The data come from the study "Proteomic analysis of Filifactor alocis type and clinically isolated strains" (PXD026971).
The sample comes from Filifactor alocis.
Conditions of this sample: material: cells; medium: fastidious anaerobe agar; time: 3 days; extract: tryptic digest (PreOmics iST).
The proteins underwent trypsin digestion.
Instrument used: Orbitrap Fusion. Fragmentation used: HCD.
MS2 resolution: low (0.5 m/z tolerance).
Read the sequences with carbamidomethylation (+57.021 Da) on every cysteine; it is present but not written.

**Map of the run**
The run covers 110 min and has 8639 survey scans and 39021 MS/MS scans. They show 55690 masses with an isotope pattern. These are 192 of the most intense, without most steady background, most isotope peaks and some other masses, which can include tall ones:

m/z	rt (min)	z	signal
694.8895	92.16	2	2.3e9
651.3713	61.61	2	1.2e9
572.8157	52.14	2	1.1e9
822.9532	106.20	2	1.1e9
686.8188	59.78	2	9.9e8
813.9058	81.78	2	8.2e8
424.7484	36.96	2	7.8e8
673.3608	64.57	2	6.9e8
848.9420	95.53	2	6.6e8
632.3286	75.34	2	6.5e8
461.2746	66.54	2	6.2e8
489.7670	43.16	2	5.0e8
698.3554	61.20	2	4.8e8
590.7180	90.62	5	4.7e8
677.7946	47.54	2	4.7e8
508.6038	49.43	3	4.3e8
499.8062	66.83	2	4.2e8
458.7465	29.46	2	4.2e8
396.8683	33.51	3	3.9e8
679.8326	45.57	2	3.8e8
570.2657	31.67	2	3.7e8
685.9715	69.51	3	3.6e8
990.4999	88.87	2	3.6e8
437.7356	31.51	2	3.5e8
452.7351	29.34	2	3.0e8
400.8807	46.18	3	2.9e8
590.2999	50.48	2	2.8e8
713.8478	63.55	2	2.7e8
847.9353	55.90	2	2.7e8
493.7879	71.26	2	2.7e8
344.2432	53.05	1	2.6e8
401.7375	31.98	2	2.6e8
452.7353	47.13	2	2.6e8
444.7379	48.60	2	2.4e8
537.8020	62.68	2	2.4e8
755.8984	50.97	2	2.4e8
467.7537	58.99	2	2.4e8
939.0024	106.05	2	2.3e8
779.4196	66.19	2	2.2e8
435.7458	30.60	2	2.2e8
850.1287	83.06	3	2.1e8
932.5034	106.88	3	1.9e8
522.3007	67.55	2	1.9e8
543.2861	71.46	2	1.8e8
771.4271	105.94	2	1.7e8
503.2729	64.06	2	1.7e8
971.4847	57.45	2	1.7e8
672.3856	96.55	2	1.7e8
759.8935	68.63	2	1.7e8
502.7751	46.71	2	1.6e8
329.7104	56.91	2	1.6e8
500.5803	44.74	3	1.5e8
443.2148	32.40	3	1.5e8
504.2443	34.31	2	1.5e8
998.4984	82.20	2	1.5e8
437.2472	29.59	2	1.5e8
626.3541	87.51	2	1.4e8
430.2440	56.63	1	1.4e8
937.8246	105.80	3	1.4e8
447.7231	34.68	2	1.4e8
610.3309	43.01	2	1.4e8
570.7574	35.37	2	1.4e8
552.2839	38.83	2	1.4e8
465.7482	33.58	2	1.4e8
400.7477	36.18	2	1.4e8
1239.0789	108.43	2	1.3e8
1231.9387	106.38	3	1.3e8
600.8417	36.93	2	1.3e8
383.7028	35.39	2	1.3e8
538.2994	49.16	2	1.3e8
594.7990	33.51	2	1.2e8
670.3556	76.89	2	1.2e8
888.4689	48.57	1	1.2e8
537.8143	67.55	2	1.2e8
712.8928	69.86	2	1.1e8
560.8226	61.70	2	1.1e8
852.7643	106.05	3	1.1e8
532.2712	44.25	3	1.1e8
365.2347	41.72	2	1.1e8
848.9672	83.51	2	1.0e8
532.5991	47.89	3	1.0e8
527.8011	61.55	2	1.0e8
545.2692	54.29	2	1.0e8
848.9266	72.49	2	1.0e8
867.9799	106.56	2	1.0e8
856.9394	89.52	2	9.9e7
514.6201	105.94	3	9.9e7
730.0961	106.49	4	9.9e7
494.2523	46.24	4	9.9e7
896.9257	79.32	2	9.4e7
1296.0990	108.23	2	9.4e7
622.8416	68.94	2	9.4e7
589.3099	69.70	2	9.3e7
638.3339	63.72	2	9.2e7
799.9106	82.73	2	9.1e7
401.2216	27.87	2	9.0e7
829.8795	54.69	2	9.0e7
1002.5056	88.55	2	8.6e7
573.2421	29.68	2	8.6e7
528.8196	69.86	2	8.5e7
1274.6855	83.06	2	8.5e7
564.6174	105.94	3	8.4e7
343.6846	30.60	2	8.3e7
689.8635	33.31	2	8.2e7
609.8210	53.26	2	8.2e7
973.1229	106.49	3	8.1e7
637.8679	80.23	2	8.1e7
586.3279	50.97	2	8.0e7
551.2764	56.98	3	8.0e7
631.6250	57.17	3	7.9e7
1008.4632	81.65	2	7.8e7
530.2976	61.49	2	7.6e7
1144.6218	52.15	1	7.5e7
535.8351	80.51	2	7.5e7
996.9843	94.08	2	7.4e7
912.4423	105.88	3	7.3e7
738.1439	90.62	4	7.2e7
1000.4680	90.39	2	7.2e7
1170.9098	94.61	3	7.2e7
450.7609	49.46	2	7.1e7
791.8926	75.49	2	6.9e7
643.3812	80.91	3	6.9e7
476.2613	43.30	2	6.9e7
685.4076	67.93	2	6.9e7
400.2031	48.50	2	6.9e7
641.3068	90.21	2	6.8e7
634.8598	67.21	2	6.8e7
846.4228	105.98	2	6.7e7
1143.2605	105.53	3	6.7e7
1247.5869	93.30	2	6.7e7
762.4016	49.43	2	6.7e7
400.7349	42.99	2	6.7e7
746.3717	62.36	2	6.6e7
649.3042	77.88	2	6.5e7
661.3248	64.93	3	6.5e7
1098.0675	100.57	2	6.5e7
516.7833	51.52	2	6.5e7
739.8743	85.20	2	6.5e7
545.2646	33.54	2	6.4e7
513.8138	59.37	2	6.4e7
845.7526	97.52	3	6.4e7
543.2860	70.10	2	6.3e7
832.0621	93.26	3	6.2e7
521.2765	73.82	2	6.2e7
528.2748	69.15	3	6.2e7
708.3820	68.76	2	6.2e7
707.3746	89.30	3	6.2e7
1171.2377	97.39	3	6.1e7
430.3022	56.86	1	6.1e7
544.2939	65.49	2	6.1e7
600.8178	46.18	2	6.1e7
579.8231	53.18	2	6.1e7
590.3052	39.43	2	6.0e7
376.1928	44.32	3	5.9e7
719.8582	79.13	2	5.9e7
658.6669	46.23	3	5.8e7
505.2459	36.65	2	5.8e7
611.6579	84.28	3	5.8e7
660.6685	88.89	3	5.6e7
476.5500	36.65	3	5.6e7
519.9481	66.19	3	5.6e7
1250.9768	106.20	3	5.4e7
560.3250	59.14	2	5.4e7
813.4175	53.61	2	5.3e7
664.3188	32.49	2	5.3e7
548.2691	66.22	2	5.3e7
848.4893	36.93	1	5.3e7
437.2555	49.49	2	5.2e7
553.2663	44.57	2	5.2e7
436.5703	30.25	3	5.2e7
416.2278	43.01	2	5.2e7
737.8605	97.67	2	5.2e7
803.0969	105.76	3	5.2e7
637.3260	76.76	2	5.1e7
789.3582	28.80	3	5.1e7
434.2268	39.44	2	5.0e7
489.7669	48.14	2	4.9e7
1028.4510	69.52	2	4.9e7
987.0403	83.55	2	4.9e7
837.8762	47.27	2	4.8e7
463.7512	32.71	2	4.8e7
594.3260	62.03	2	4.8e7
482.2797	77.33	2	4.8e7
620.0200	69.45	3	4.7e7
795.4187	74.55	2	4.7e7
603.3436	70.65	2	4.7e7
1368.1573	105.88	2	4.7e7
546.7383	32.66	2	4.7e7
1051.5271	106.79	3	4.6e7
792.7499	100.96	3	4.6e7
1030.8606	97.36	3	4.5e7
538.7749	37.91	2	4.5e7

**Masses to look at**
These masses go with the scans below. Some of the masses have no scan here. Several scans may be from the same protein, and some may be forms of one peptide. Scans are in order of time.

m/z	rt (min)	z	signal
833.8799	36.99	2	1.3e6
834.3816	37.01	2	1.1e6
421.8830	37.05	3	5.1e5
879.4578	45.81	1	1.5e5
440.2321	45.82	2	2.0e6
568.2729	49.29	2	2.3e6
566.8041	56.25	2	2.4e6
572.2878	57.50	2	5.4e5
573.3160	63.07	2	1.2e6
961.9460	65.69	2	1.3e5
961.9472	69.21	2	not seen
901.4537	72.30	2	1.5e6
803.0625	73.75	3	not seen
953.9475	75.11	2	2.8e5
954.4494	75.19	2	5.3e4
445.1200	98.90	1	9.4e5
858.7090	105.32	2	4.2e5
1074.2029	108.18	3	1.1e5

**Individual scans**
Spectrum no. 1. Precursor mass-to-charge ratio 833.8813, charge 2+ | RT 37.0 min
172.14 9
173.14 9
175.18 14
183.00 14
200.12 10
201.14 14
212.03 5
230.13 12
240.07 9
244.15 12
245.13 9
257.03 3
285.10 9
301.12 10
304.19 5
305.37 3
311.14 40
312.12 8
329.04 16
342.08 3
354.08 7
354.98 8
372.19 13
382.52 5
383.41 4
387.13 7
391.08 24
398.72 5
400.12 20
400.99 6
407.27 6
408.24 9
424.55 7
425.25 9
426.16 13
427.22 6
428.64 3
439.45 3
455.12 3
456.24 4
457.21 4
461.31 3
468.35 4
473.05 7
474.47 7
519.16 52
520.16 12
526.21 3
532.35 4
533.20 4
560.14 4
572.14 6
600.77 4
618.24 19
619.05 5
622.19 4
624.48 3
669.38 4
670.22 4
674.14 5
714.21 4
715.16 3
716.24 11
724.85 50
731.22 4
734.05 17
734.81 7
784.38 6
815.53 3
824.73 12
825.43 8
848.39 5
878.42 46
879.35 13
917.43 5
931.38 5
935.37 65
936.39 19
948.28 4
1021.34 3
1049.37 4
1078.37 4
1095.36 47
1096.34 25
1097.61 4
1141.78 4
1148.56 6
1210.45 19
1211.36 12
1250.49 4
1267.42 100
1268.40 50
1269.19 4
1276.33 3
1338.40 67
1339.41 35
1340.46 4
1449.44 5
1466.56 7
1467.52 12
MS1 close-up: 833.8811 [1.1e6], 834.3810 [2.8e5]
Matched peaks:
| m/z | ion |
|---|---|
| 175.18 | y1 |
| 183.00 | b2-H2O |
| 201.14 | b2 |
| 301.12 | a3 |
| 304.19 | y2 |
| 311.14 | b3-H2O |
| 329.04 | b3 |
| 372.19 | a4 |
| 391.08 | y3 |
| 400.12 | b4 |
| 400.99 | b4 M+1 |
| 519.16 | y4 |
| 520.16 | y4 M+1 |
| 572.14 | b6 |
| 618.24 | y5 |
| 619.05 | y5 M+1 |
| 714.21 | b7-H2O |
| 724.85 | y13-H2O++ |
| 734.05 | y13++ |
| 784.38 | y14++ |
| 824.73 | precursor-H2O++ |
| 878.42 | y7 |
| 879.35 | y7 M+1 |
| 917.43 | y8-H2O |
| 935.37 | y8 |
| 936.39 | y8 M+1 |
| 1021.34 | a10 |
| 1049.37 | b10 |
| 1078.37 | y9-NH3 |
| 1095.36 | y9 |
| 1096.34 | y9 M+1 |
| 1148.56 | b11 |
| 1210.45 | y10 |
| 1211.36 | y10 M+1 |
| 1250.49 | y11-NH3 |
| 1267.42 | y11 |
| 1268.40 | y11 M+1 |
| 1276.33 | b12 |
| 1338.40 | y12 |
| 1339.41 | y12 M+1 |
| 1449.44 | y13-NH3 |
| 1466.56 | y13 |
Rank 1: VTQAGDCGPYVQSER
Posterior probability: 0.99
Runners-up: nothing close

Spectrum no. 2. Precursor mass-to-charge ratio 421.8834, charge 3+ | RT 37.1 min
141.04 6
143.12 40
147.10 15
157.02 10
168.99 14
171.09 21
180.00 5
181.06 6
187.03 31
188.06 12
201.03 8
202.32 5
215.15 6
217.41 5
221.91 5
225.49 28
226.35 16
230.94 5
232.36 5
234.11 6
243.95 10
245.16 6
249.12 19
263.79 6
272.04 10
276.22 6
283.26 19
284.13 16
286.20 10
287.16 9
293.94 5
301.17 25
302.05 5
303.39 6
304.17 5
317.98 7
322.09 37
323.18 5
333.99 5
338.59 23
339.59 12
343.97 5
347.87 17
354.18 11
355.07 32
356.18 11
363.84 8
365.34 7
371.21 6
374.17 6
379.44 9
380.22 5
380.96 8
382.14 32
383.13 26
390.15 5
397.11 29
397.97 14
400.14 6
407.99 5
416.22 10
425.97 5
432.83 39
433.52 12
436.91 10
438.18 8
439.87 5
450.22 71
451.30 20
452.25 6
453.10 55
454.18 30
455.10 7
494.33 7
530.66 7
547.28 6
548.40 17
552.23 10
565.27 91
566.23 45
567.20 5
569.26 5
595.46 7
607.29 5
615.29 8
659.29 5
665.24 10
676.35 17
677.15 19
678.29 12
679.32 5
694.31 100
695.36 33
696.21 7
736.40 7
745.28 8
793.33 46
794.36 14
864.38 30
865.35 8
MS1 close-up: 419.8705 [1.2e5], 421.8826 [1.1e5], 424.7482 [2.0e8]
Matched peaks:
| m/z | ion |
|---|---|
| 147.10 | y1 |
| 168.99 | b2-NH3 |
| 301.17 | b3 |
| 322.09 | y8+++ |
| 347.87 | y5++ |
| 379.44 | y10+++ |
| 382.14 | b4-H2O |
| 397.11 | y6++ |
| 400.14 | b4 |
| 432.83 | y7++ |
| 450.22 | y3 |
| 451.30 | y3 M+1 |
| 547.28 | y4-H2O |
| 552.23 | b6-H2O |
| 565.27 | y4 |
| 566.23 | y4 M+1 |
| 676.35 | y5-H2O |
| 694.31 | y5 |
| 695.36 | y5 M+1 |
| 793.33 | y6 |
| 794.36 | y6 M+1 |
| 864.38 | y7 |
| 865.35 | y7 M+1 |
Rank 1: QGDVAVEDFRK
Posterior probability: 0.99
Runners-up: nothing close

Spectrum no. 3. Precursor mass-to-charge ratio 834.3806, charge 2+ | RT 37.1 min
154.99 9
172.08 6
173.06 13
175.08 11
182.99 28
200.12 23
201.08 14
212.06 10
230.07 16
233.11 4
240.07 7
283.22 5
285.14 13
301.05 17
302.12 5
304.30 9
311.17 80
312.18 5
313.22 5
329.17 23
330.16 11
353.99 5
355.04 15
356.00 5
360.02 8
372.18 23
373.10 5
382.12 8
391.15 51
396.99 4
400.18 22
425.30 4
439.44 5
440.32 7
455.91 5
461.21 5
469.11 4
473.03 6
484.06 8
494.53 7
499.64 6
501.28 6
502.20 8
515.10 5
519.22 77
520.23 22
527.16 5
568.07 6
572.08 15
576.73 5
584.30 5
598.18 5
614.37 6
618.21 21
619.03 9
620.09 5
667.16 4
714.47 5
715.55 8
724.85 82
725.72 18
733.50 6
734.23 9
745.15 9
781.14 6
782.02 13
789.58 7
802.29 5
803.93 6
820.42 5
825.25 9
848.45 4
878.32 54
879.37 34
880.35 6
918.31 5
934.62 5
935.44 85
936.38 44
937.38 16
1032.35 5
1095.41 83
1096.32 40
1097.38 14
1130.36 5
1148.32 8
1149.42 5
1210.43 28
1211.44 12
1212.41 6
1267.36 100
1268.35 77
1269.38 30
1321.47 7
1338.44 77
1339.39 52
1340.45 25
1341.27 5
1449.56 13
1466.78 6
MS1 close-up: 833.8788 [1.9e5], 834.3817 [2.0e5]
Matched peaks:
| m/z | ion |
|---|---|
| 173.06 | a2 |
| 175.08 | y1 |
| 182.99 | b2-H2O |
| 201.08 | b2 |
| 301.05 | a3 |
| 311.17 | b3-H2O |
| 329.17 | b3 |
| 372.18 | a4 |
| 382.12 | b4-H2O |
| 391.15 | y3 |
| 400.18 | b4 |
| 502.20 | y4-NH3 |
| 519.22 | y4 |
| 520.23 | y4 M+1 |
| 572.08 | b6 |
| 618.21 | y5 |
| 619.03 | y5 M+1 |
| 724.85 | y13-H2O++ |
| 734.23 | y13++ |
| 878.32 | y7 |
| 879.37 | y7 M+1 |
| 918.31 | y8-NH3 |
| 935.44 | y8 |
| 936.38 | y8 M+1 |
| 1032.35 | b10-NH3 |
| 1095.41 | y9 |
| 1096.32 | y9 M+1 |
| 1130.36 | b11-H2O |
| 1148.32 | b11 |
| 1149.42 | b11 M+1 |
| 1210.43 | y10 |
| 1211.44 | y10 M+1 |
| 1267.36 | y11 |
| 1268.35 | y11 M+1 |
| 1321.47 | y12-NH3 |
| 1338.44 | y12 |
| 1339.39 | y12 M+1 |
| 1449.56 | y13-NH3 |
Rank 1: VTQAGDCGPYVQSER picked at isotope +1
Posterior probability: 0.99
Runners-up: nothing close

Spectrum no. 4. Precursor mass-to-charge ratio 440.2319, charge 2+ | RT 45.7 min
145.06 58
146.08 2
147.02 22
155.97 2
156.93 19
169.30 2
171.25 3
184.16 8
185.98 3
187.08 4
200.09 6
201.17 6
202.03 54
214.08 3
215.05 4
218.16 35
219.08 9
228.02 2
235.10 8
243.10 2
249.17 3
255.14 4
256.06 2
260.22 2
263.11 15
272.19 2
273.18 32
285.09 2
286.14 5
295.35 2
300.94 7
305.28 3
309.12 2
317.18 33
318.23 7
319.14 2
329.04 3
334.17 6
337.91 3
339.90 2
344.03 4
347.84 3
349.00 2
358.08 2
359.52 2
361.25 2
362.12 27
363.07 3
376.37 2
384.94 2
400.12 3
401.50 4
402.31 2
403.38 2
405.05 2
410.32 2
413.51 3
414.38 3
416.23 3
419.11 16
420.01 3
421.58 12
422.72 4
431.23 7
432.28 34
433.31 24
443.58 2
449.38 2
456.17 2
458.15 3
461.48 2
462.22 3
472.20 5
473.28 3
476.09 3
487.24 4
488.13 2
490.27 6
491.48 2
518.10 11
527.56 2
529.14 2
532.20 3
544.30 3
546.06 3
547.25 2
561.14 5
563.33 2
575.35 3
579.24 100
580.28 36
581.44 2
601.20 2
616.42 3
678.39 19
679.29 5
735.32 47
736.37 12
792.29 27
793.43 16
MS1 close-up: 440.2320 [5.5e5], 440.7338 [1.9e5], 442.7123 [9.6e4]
Matched peaks:
| m/z | ion |
|---|---|
| 145.06 | b2 |
| 147.02 | y1 |
| 184.16 | b3-H2O |
| 200.09 | y2-H2O |
| 202.03 | b3 |
| 218.16 | y2 |
| 317.18 | y3 |
| 432.28 | y4 |
| 579.24 | y5 |
| 580.28 | y5 M+1 |
| 678.39 | y6 |
| 679.29 | y6 M+1 |
| 735.32 | y7 |
| 736.37 | y7 M+1 |
| 792.29 | y8 |
| 793.43 | y8 M+1 |
Rank 1: SGGVFDVAK
Posterior probability: 0.99
Runners-up: nothing close

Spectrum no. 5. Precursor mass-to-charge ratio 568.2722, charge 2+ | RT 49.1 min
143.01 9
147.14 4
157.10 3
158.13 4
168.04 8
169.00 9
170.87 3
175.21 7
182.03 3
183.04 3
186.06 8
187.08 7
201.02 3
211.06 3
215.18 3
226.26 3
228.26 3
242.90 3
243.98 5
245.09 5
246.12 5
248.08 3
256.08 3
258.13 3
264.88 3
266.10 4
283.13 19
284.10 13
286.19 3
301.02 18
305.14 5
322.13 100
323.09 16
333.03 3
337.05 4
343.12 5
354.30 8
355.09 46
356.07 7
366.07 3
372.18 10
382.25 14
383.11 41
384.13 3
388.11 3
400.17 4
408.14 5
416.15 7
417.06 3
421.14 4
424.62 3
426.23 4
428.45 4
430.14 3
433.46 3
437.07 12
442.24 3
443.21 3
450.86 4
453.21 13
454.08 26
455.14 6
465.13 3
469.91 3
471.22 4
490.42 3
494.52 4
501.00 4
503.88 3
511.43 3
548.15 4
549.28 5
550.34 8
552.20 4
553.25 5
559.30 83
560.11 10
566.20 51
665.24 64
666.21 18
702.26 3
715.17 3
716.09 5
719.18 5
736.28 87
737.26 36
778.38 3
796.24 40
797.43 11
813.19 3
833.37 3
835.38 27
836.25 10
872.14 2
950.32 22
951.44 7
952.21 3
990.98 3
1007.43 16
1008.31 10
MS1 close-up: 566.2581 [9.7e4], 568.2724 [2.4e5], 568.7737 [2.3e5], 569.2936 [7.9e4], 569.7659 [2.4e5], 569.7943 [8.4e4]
Relative to scan 2, this peptide measures about 128.10 Da lighter. Recurring here: that scan's b3 and b4. Moved by the same mass: scan 2's y3 to 322.13 (y2 here), y4 to 437.07 (y3 here), y5 to 566.20 (y4 here), y6 to 665.24 (y5 here), y7 to 736.28 (y6 here).
Matched peaks:
| m/z | ion |
|---|---|
| 168.04 | b2-H2O |
| 169.00 | b2-NH3 |
| 186.06 | b2 |
| 283.13 | b3-H2O |
| 301.02 | b3 |
| 322.13 | y2 |
| 372.18 | a4 |
| 383.11 | b4-NH3 |
| 384.13 | b4-NH3 M+1 |
| 400.17 | b4 |
| 437.07 | y3 |
| 453.21 | b5-H2O |
| 454.08 | b5-NH3 |
| 455.14 | b5-NH3 M+1 |
| 471.22 | b5 |
| 548.15 | y4-H2O |
| 552.20 | b6-H2O |
| 553.25 | b6-NH3 |
| 559.30 | precursor-H2O++ |
| 566.20 | y4 |
| 665.24 | y5 |
| 666.21 | y5 M+1 |
| 736.28 | y6 |
| 737.26 | y6 M+1 |
| 796.24 | b8-H2O |
| 797.43 | b8-H2O M+1 |
| 835.38 | y7 |
| 836.25 | y7 M+1 |
| 950.32 | y8 |
| 951.44 | y8 M+1 |
| 1007.43 | y9 |
| 1008.31 | y9 M+1 |
Rank 1: QGDVAVEDFR
Posterior probability: 0.99
Runners-up: nothing close

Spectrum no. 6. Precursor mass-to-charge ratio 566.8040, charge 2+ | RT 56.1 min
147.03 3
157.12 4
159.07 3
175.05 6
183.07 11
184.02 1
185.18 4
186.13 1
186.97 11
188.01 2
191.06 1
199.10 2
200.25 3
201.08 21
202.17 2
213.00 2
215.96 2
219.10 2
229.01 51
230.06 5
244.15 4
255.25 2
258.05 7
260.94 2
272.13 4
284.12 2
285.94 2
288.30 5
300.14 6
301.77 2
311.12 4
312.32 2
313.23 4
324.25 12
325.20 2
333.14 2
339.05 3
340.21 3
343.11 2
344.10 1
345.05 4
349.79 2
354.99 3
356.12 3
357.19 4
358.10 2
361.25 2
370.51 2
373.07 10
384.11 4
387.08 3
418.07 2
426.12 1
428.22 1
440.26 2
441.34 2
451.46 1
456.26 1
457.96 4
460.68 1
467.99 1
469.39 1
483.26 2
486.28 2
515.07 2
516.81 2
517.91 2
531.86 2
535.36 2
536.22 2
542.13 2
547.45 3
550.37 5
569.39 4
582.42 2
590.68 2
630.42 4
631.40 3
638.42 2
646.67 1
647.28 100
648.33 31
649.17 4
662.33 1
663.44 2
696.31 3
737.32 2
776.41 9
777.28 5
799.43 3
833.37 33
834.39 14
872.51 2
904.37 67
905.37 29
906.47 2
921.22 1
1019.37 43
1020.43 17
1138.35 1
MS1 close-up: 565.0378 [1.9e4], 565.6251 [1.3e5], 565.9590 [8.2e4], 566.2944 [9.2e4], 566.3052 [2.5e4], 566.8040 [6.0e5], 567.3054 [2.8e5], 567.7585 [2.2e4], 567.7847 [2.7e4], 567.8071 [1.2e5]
Matched peaks:
| m/z | ion |
|---|---|
| 157.12 | y1-H2O |
| 175.05 | y1 |
| 201.08 | a2 |
| 229.01 | b2 |
| 272.13 | a3 |
| 300.14 | b3 |
| 324.25 | y5++ |
| 339.05 | b4-H2O |
| 357.19 | b4 |
| 387.08 | y3 |
| 550.37 | y4 |
| 647.28 | y5 |
| 648.33 | y5 M+1 |
| 776.41 | y6 |
| 777.28 | y6 M+1 |
| 833.37 | y7 |
| 834.39 | y7 M+1 |
| 904.37 | y8 |
| 905.37 | y8 M+1 |
| 1019.37 | y9 |
| 1020.43 | y9 M+1 |
Rank 1: IDAGEPYVIR
Posterior probability: 0.99
Runners-up: nothing close

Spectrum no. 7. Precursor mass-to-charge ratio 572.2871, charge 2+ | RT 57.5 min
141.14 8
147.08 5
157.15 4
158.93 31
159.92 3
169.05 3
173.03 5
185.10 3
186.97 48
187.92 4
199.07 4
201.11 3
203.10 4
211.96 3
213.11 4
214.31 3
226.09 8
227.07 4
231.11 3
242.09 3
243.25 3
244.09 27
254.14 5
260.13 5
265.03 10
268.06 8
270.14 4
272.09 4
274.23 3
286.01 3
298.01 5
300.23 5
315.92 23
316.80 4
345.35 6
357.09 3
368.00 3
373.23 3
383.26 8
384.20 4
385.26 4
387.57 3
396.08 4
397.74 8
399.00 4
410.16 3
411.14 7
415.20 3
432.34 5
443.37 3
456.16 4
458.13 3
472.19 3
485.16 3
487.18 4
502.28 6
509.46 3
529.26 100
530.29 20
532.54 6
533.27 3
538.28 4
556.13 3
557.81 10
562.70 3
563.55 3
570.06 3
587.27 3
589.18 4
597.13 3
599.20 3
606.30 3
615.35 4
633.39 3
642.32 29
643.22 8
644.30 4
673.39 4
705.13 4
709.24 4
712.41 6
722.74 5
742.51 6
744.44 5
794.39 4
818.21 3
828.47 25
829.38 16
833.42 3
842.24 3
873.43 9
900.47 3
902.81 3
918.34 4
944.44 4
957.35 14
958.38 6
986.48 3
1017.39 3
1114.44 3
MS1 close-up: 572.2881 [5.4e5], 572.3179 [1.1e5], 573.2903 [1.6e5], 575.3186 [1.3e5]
Matched peaks:
| m/z | ion |
|---|---|
| 147.08 | y1 |
| 169.05 | b2-H2O |
| 186.97 | b2 |
| 226.09 | y2-H2O |
| 244.09 | y2 |
| 265.03 | y5++ |
| 298.01 | b3-H2O |
| 315.92 | b3 |
| 432.34 | y4 |
| 502.28 | b4 |
| 529.26 | y5 |
| 530.29 | y5 M+1 |
| 597.13 | b5-H2O |
| 615.35 | b5 |
| 642.32 | y6 |
| 643.22 | y6 M+1 |
| 712.41 | b6 |
| 828.47 | y7 |
| 829.38 | y7 M+1 |
| 900.47 | b8 |
| 957.35 | y8 |
| 958.38 | y8 M+1 |
Rank 1: GEEWLPSTPK
Posterior probability: 0.99
Runners-up: nothing close

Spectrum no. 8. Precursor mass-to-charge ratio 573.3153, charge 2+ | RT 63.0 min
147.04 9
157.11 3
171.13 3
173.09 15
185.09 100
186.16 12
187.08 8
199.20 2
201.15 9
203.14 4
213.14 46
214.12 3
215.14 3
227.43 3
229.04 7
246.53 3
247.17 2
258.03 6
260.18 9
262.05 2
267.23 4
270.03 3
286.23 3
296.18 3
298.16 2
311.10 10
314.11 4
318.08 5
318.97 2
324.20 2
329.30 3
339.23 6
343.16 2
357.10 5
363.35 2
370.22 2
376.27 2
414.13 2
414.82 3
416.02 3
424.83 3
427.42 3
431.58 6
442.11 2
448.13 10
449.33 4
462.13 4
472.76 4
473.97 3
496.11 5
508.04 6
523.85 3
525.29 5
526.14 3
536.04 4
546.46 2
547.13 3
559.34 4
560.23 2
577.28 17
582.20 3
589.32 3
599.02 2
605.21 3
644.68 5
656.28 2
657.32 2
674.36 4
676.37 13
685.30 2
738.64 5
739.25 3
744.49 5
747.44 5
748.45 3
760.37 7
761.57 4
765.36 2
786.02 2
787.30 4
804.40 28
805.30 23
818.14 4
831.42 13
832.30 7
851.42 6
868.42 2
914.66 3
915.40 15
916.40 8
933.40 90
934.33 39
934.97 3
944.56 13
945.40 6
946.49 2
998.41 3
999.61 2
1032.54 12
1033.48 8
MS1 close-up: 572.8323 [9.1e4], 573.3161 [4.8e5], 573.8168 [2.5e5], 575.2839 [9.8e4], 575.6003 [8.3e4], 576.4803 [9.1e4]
Matched peaks:
| m/z | ion |
|---|---|
| 147.04 | y1 |
| 185.09 | a2 |
| 213.14 | b2 |
| 260.18 | y2 |
| 314.11 | a3 |
| 324.20 | b3-H2O |
| 448.13 | y4 |
| 449.33 | y4 M+1 |
| 559.34 | y5-H2O |
| 577.28 | y5 |
| 676.37 | y6 |
| 747.44 | y7 |
| 748.45 | y7 M+1 |
| 804.40 | y8 |
| 868.42 | b9-H2O |
| 915.40 | y9-H2O |
| 933.40 | y9 |
| 934.33 | y9 M+1 |
| 1032.54 | y10 |
| 1033.48 | y10 M+1 |
Rank 1: LVEGAVEGMLK
Posterior probability: 0.99
Runners-up: nothing close

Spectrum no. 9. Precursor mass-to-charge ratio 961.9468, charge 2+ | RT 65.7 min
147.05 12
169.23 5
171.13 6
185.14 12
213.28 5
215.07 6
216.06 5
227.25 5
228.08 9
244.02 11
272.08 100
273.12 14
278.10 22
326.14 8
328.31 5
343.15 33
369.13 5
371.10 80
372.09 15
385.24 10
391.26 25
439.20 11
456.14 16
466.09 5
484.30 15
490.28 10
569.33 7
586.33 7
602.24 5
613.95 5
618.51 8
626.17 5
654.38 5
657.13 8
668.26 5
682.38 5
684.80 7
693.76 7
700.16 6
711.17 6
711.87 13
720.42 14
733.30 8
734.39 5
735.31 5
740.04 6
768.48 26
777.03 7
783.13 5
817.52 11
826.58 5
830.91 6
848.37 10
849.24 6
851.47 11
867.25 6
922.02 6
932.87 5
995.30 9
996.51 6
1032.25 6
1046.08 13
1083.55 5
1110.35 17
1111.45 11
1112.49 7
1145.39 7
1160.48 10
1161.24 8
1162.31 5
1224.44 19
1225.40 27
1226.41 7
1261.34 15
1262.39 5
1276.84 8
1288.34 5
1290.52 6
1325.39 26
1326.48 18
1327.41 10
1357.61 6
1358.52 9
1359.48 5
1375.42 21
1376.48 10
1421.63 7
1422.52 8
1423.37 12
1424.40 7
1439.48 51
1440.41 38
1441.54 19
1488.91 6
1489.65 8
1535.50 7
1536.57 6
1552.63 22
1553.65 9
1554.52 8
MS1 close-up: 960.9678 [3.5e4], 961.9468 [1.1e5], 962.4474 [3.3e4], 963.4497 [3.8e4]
Matched peaks:
| m/z | ion |
|---|---|
| 147.05 | y1 |
| 244.02 | a3 |
| 272.08 | b3 |
| 278.10 | y2 |
| 343.15 | a4 |
| 371.10 | b4 |
| 372.09 | b4 M+1 |
| 391.26 | y3 |
| 456.14 | a5 |
| 484.30 | b5 |
| 490.28 | y4 |
| 682.38 | b7-NH3 |
| 720.42 | y12++ |
| 733.30 | y6 |
| 817.52 | y14-H2O++ |
| 848.37 | y7 |
| 849.24 | y7 M+1 |
| 995.30 | y8 |
| 1110.35 | y9 |
| 1111.45 | y9 M+1 |
| 1224.44 | y10 |
| 1288.34 | b12-NH3 |
| 1325.39 | y11 |
| 1326.48 | y11 M+1 |
| 1421.63 | y12-H2O |
| 1422.52 | y12-NH3 |
| 1439.48 | y12 |
| 1440.41 | y12 M+1 |
| 1552.63 | y13 |
| 1553.65 | y13 M+1 |
Rank 1: GDVVINTNDM[+15.9949]DDQVLMK
Posterior probability: 0.99
Runners-up: nothing close

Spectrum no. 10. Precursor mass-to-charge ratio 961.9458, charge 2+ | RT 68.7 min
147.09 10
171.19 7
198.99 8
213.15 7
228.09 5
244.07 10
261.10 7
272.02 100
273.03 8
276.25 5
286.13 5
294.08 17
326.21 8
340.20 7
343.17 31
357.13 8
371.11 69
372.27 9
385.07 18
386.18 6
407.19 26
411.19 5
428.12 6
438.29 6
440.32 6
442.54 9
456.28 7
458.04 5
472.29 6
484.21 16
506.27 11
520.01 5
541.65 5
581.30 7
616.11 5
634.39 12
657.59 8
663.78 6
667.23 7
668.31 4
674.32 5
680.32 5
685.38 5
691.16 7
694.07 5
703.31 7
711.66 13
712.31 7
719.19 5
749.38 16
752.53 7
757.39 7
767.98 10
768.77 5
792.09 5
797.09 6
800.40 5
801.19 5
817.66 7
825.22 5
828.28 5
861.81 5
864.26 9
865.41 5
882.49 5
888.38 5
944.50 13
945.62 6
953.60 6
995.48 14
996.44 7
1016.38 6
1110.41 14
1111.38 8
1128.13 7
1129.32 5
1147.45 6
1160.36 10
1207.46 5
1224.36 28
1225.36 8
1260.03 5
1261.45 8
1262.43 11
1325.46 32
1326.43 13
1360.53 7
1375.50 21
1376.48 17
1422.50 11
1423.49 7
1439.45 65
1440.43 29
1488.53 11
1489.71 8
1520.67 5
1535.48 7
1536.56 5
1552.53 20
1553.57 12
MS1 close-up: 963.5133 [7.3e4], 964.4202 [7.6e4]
Same precursor as scan 9, but 3 min later. A modification may sit on another residue here, which would move the fragments between the two sites. The peaks in common include that scan's b5, y1, y8, y9, y10, y11, y12 and y13.
Matched peaks:
| m/z | ion |
|---|---|
| 147.09 | y1 |
| 244.07 | a3 |
| 272.02 | b3 |
| 294.08 | y2 |
| 343.17 | a4 |
| 371.11 | b4 |
| 372.27 | b4 M+1 |
| 407.19 | y3 |
| 456.28 | a5 |
| 484.21 | b5 |
| 506.27 | y4 |
| 581.30 | b6-NH3 |
| 634.39 | y5 |
| 749.38 | y6 |
| 767.98 | y13-H2O++ |
| 864.26 | y7 |
| 865.41 | y7 M+1 |
| 995.48 | y8 |
| 996.44 | y8 M+1 |
| 1110.41 | y9 |
| 1111.38 | y9 M+1 |
| 1207.46 | y10-NH3 |
| 1224.36 | y10 |
| 1225.36 | y10 M+1 |
| 1261.45 | a12 |
| 1325.46 | y11 |
| 1326.43 | y11 M+1 |
| 1422.50 | y12-NH3 |
| 1423.49 | y12-NH3 M+1 |
| 1439.45 | y12 |
| 1440.43 | y12 M+1 |
| 1552.53 | y13 |
| 1553.57 | y13 M+1 |
Rank 1: GDVVINTNDMDDQVLM[+15.9949]K
Posterior probability: 0.99
Runners-up: nothing close

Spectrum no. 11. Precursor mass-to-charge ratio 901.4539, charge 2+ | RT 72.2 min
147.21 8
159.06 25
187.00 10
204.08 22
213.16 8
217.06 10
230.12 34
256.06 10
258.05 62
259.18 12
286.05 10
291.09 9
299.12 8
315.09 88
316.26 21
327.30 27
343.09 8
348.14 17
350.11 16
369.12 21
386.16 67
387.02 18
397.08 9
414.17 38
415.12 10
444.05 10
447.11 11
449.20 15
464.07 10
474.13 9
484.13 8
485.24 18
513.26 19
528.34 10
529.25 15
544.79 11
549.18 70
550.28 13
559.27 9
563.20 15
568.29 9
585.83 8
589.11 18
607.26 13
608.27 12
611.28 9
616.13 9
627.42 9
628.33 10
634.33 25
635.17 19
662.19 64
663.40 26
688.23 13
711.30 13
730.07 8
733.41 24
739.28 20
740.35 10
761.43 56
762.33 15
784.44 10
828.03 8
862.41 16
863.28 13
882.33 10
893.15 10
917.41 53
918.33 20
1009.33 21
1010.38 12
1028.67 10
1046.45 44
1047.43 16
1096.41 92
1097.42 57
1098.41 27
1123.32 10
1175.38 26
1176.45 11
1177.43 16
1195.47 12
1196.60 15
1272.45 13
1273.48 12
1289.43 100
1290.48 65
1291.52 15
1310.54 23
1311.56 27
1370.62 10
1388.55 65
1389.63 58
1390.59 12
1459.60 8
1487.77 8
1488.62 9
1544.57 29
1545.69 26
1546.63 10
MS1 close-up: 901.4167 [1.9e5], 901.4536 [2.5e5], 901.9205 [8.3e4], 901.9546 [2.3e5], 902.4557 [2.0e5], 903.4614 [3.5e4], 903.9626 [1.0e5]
Matched peaks:
| m/z | ion |
|---|---|
| 187.00 | y2-NH3 |
| 204.08 | y2 |
| 230.12 | a2 |
| 258.05 | b2 |
| 315.09 | b3 |
| 386.16 | a4 |
| 414.17 | b4 |
| 415.12 | b4 M+1 |
| 485.24 | a5 |
| 513.26 | b5 |
| 549.18 | y5 |
| 550.28 | y5 M+1 |
| 662.19 | y6 |
| 739.28 | b7-NH3 |
| 740.35 | b7-NH3 M+1 |
| 761.43 | y7 |
| 762.33 | y7 M+1 |
| 917.41 | y9 |
| 918.33 | y9 M+1 |
| 1046.45 | y10 |
| 1047.43 | y10 M+1 |
| 1175.38 | y11 |
| 1176.45 | y11 M+1 |
| 1289.43 | y12 |
| 1290.48 | y12 M+1 |
| 1370.62 | y13-H2O |
| 1388.55 | y13 |
| 1389.63 | y13 M+1 |
| 1487.77 | y14 |
| 1488.62 | y14 M+1 |
| 1544.57 | y15 |
| 1545.69 | y15 M+1 |
Rank 1: WAGVVNEEGVVLSEEGK
Posterior probability: 0.99
Runners-up: nothing close

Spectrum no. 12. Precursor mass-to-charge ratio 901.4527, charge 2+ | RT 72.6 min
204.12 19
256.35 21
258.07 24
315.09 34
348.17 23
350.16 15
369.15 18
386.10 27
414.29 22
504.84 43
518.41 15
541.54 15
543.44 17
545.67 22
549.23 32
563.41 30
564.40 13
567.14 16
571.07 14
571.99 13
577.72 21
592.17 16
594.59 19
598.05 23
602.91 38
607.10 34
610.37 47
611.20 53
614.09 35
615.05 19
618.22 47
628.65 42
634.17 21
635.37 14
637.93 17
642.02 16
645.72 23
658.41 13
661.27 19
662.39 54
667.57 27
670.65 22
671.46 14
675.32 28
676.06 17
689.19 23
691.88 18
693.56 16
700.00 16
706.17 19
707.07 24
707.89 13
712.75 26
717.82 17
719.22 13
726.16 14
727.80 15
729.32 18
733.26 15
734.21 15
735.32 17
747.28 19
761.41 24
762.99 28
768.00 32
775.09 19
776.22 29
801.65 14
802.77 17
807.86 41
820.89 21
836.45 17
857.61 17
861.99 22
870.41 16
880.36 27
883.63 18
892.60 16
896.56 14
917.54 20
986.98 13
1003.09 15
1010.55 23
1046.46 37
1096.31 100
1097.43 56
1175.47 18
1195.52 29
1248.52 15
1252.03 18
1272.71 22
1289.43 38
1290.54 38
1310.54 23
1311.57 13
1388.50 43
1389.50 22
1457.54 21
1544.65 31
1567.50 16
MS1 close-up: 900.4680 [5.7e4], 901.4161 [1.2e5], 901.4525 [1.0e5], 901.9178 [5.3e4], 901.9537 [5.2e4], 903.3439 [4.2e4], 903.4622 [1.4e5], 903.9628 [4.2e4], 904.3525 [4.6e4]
Same precursor as scan 11 and at about the same time. Shared peaks include scan 11's y6, y7, y9, y10, y11, y12, y13 and y15.
Matched peaks:
| m/z | ion |
|---|---|
| 204.12 | y2 |
| 258.07 | b2 |
| 315.09 | b3 |
| 386.10 | a4 |
| 414.29 | b4 |
| 549.23 | y5 |
| 610.37 | b6-NH3 |
| 662.39 | y6 |
| 761.41 | y7 |
| 892.60 | precursor-H2O++ |
| 917.54 | y9 |
| 1046.46 | y10 |
| 1175.47 | y11 |
| 1289.43 | y12 |
| 1290.54 | y12 M+1 |
| 1388.50 | y13 |
| 1389.50 | y13 M+1 |
| 1544.65 | y15 |
Rank 1: WAGVVNEEGVVLSEEGK
Posterior probability: 0.99
Runners-up: nothing close

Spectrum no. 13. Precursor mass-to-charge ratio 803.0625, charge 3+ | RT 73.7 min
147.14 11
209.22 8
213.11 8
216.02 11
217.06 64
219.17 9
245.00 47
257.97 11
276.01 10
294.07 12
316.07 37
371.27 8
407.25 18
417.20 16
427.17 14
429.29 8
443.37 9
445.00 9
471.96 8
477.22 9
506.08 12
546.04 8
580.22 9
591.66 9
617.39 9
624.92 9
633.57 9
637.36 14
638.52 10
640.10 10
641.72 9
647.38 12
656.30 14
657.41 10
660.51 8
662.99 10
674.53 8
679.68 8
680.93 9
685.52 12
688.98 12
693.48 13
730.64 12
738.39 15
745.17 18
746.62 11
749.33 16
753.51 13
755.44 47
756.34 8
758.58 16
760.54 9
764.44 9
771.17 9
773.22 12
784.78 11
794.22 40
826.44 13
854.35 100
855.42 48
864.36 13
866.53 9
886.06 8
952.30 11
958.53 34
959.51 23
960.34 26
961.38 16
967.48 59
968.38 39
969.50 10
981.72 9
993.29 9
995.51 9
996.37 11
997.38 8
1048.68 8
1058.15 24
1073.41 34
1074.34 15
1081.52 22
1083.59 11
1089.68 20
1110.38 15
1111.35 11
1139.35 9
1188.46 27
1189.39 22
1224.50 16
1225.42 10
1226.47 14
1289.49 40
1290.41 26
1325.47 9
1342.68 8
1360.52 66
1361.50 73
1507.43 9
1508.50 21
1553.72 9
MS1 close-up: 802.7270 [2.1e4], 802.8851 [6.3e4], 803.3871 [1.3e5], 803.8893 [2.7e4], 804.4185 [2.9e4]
Matched peaks:
| m/z | ion |
|---|---|
| 147.14 | y1 |
| 276.01 | y2-H2O |
| 294.07 | y2 |
| 407.25 | y3 |
| 506.08 | y4 |
| 656.30 | b6 |
| 738.39 | b7-NH3 |
| 749.33 | y6 |
| 755.44 | b7 |
| 756.34 | b7 M+1 |
| 826.44 | y14++ or a8 |
| 854.35 | b8 |
| 855.42 | b8 M+1 |
| 864.36 | y7 |
| 967.48 | b9 |
| 968.38 | b9 M+1 |
| 995.51 | y8 |
| 1081.52 | b10 |
| 1089.68 | y19++ |
| 1110.38 | y9 |
| 1111.35 | y9 M+1 |
| 1224.50 | y10 |
| 1225.42 | y10 M+1 |
| 1325.47 | y11 |
Rank 1: DIVRGDVVINTNDMDDQVLM[+15.9949]K picked at isotope +1
Posterior probability: 0.99
Runners-up: nothing close

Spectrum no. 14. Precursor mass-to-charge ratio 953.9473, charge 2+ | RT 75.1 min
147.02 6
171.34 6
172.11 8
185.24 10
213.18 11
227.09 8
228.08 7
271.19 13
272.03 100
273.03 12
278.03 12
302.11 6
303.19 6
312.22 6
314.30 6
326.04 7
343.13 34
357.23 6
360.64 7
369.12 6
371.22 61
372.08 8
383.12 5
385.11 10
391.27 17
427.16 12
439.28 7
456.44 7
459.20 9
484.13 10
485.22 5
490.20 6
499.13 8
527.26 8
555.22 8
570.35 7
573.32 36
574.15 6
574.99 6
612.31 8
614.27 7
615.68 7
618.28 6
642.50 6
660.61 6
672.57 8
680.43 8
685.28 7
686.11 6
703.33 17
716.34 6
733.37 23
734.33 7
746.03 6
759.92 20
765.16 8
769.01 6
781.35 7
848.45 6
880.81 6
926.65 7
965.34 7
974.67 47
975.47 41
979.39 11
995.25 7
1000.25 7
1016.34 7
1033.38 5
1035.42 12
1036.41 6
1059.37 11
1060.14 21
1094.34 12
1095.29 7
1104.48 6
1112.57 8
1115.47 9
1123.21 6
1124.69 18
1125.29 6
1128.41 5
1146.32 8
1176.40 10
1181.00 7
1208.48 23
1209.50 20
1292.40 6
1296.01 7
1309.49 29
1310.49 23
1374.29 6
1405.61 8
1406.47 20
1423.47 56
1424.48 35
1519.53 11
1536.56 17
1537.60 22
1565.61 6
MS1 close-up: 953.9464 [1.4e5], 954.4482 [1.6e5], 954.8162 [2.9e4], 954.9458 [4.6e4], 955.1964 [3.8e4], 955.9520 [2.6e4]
Compared with scan 10, the neutral mass is about 16.00 Da lighter. Recurring here: that scan's b3, b4, b5 and y1. Shifted by that mass: that scan's y2 to 278.03, y3 to 391.27, y4 to 490.20, y5 to 618.28, y6 to 733.37.
Matched peaks:
| m/z | ion |
|---|---|
| 147.02 | y1 |
| 272.03 | b3 |
| 278.03 | y2 |
| 343.13 | a4 |
| 371.22 | b4 |
| 372.08 | b4 M+1 |
| 391.27 | y3 |
| 484.13 | b5 |
| 490.20 | y4 |
| 570.35 | a6 |
| 618.28 | y5 |
| 703.33 | y12-H2O++ |
| 716.34 | y6-NH3 |
| 733.37 | y6 |
| 734.33 | y6 M+1 |
| 759.92 | y13-H2O++ |
| 769.01 | y13++ |
| 848.45 | y7 |
| 979.39 | y8 |
| 1059.37 | b10 |
| 1094.34 | y9 |
| 1095.29 | y9 M+1 |
| 1208.48 | y10 |
| 1209.50 | y10 M+1 |
| 1292.40 | y11-NH3 |
| 1309.49 | y11 |
| 1310.49 | y11 M+1 |
| 1405.61 | y12-H2O |
| 1406.47 | y12-NH3 |
| 1423.47 | y12 |
| 1424.48 | y12 M+1 |
| 1519.53 | y13-NH3 |
| 1536.56 | y13 |
Rank 1: GDVVINTNDMDDQVLMK
Posterior probability: 0.99
Runners-up: nothing close

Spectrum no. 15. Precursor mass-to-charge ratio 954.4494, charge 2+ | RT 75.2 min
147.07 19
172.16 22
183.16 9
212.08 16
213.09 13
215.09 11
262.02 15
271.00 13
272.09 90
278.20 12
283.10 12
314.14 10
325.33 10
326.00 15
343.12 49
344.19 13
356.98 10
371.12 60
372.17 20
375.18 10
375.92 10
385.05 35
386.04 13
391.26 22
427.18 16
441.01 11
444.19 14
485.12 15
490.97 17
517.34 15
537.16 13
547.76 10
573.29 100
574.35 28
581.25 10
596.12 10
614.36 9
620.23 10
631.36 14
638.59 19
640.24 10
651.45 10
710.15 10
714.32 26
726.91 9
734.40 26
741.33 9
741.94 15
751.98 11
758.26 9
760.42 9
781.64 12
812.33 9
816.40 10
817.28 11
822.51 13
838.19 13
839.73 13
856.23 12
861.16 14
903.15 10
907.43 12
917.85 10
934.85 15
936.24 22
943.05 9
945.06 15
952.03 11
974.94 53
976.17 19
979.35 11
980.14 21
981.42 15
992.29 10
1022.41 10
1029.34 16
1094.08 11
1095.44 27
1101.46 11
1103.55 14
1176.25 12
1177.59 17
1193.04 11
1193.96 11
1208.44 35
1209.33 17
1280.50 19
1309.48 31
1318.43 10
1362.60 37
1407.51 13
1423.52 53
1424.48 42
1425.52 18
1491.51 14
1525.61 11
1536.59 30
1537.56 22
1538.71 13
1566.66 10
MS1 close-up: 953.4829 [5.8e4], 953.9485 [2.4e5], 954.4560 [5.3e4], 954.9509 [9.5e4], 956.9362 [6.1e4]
Matched peaks:
| m/z | ion |
|---|---|
| 147.07 | y1 |
| 272.09 | b3 |
| 278.20 | y2 |
| 343.12 | a4 |
| 371.12 | b4 |
| 372.17 | b4 M+1 |
| 391.26 | y3 |
| 547.76 | y9++ |
| 581.25 | b6-NH3 |
| 945.06 | precursor-H2O++ |
| 979.35 | y8 |
| 1208.44 | y10 |
| 1209.33 | y10 M+1 |
| 1309.48 | y11 |
| 1423.52 | y12 |
| 1424.48 | y12 M+1 |
| 1536.59 | y13 |
| 1537.56 | y13 M+1 |
Rank 1: GDVVINTNDMDDQVLMK picked at isotope +1
Posterior probability: 0.98
Runners-up: nothing close

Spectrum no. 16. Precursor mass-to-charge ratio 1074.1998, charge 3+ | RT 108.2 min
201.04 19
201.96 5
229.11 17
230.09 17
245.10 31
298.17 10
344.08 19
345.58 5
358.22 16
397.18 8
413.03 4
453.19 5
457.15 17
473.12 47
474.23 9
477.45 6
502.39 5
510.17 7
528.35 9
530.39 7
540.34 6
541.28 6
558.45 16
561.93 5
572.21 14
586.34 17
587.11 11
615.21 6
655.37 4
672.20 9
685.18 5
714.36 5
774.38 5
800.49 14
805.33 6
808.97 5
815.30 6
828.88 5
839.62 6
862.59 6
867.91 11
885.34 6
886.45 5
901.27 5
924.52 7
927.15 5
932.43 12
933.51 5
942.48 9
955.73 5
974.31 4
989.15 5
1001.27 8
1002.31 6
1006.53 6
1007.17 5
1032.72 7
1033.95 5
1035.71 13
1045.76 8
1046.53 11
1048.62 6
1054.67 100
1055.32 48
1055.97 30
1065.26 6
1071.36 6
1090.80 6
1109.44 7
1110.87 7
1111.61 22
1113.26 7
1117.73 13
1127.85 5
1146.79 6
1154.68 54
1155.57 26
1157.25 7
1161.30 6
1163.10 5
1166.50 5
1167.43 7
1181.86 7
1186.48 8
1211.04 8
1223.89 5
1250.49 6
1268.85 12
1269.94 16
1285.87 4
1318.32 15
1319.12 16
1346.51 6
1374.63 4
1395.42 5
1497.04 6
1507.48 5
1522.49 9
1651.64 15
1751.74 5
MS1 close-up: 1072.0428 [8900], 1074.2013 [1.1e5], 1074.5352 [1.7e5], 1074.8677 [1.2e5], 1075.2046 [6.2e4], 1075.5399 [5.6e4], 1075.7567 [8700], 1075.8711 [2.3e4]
Matched peaks:
| m/z | ion |
|---|---|
| 201.04 | a2 |
| 229.11 | b2 |
| 344.08 | b3 |
| 473.12 | b4 |
| 474.23 | b4 M+1 |
| 530.39 | y5-NH3 |
| 586.34 | b5 |
| 800.49 | b7 |
| 805.33 | y7 |
| 932.43 | y16++ |
| 1035.71 | y9 |
| 1045.76 | y18-H2O++ |
| 1054.67 | y18++ |
| 1154.68 | y20++ |
| 1166.50 | y10 |
| 1211.04 | y21++ |
| 1268.85 | y22++ |
| 1318.32 | y23++ |
| 1374.63 | y24++ |
| 1522.49 | y13 |
| 1651.64 | y14 |
Rank 1: DIN[+0.9840]ELVDLSIPFLVEQDLMTEEEANSKK
Posterior probability: 0.95
Runners-up: nothing close

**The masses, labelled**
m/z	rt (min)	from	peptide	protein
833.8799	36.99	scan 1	VTQAGDCGPYVQSER	gltX
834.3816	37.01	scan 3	VTQAGDCGPYVQSER picked at isotope +1	gltX
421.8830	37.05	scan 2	QGDVAVEDFRK	gltX
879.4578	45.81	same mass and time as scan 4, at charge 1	SGGVFDVAK	gltX
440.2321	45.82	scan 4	SGGVFDVAK	gltX
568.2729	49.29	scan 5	QGDVAVEDFR	gltX
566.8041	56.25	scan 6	IDAGEPYVIR	gltX
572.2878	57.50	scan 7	GEEWLPSTPK	gltX
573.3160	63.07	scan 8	LVEGAVEGMLK	gltX
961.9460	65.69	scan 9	GDVVINTNDM[+15.9949]DDQVLMK	gltX
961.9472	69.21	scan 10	GDVVINTNDMDDQVLM[+15.9949]K	gltX
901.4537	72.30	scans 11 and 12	WAGVVNEEGVVLSEEGK	gltX
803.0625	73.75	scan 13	DIVRGDVVINTNDMDDQVLM[+15.9949]K picked at isotope +1	gltX
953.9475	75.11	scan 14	GDVVINTNDMDDQVLMK	gltX
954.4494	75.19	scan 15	GDVVINTNDMDDQVLMK picked at isotope +1	gltX
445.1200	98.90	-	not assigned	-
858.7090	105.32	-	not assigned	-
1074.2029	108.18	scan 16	DIN[+0.9840]ELVDLSIPFLVEQDLMTEEEANSKK	gltX

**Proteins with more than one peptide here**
- Scans 1, 2, 3, 4, 5, 6, 7, 8, 9, 10, 11, 12, 13, 14, 15 and 16: 11 peptides of Glutamate--tRNA ligase (gltX, D6GU14). These scans cover residues 48-58, 62-93, 152-161, 174-194, 220-229, 262-272, 315-323 and 336-363 of its 495 residues.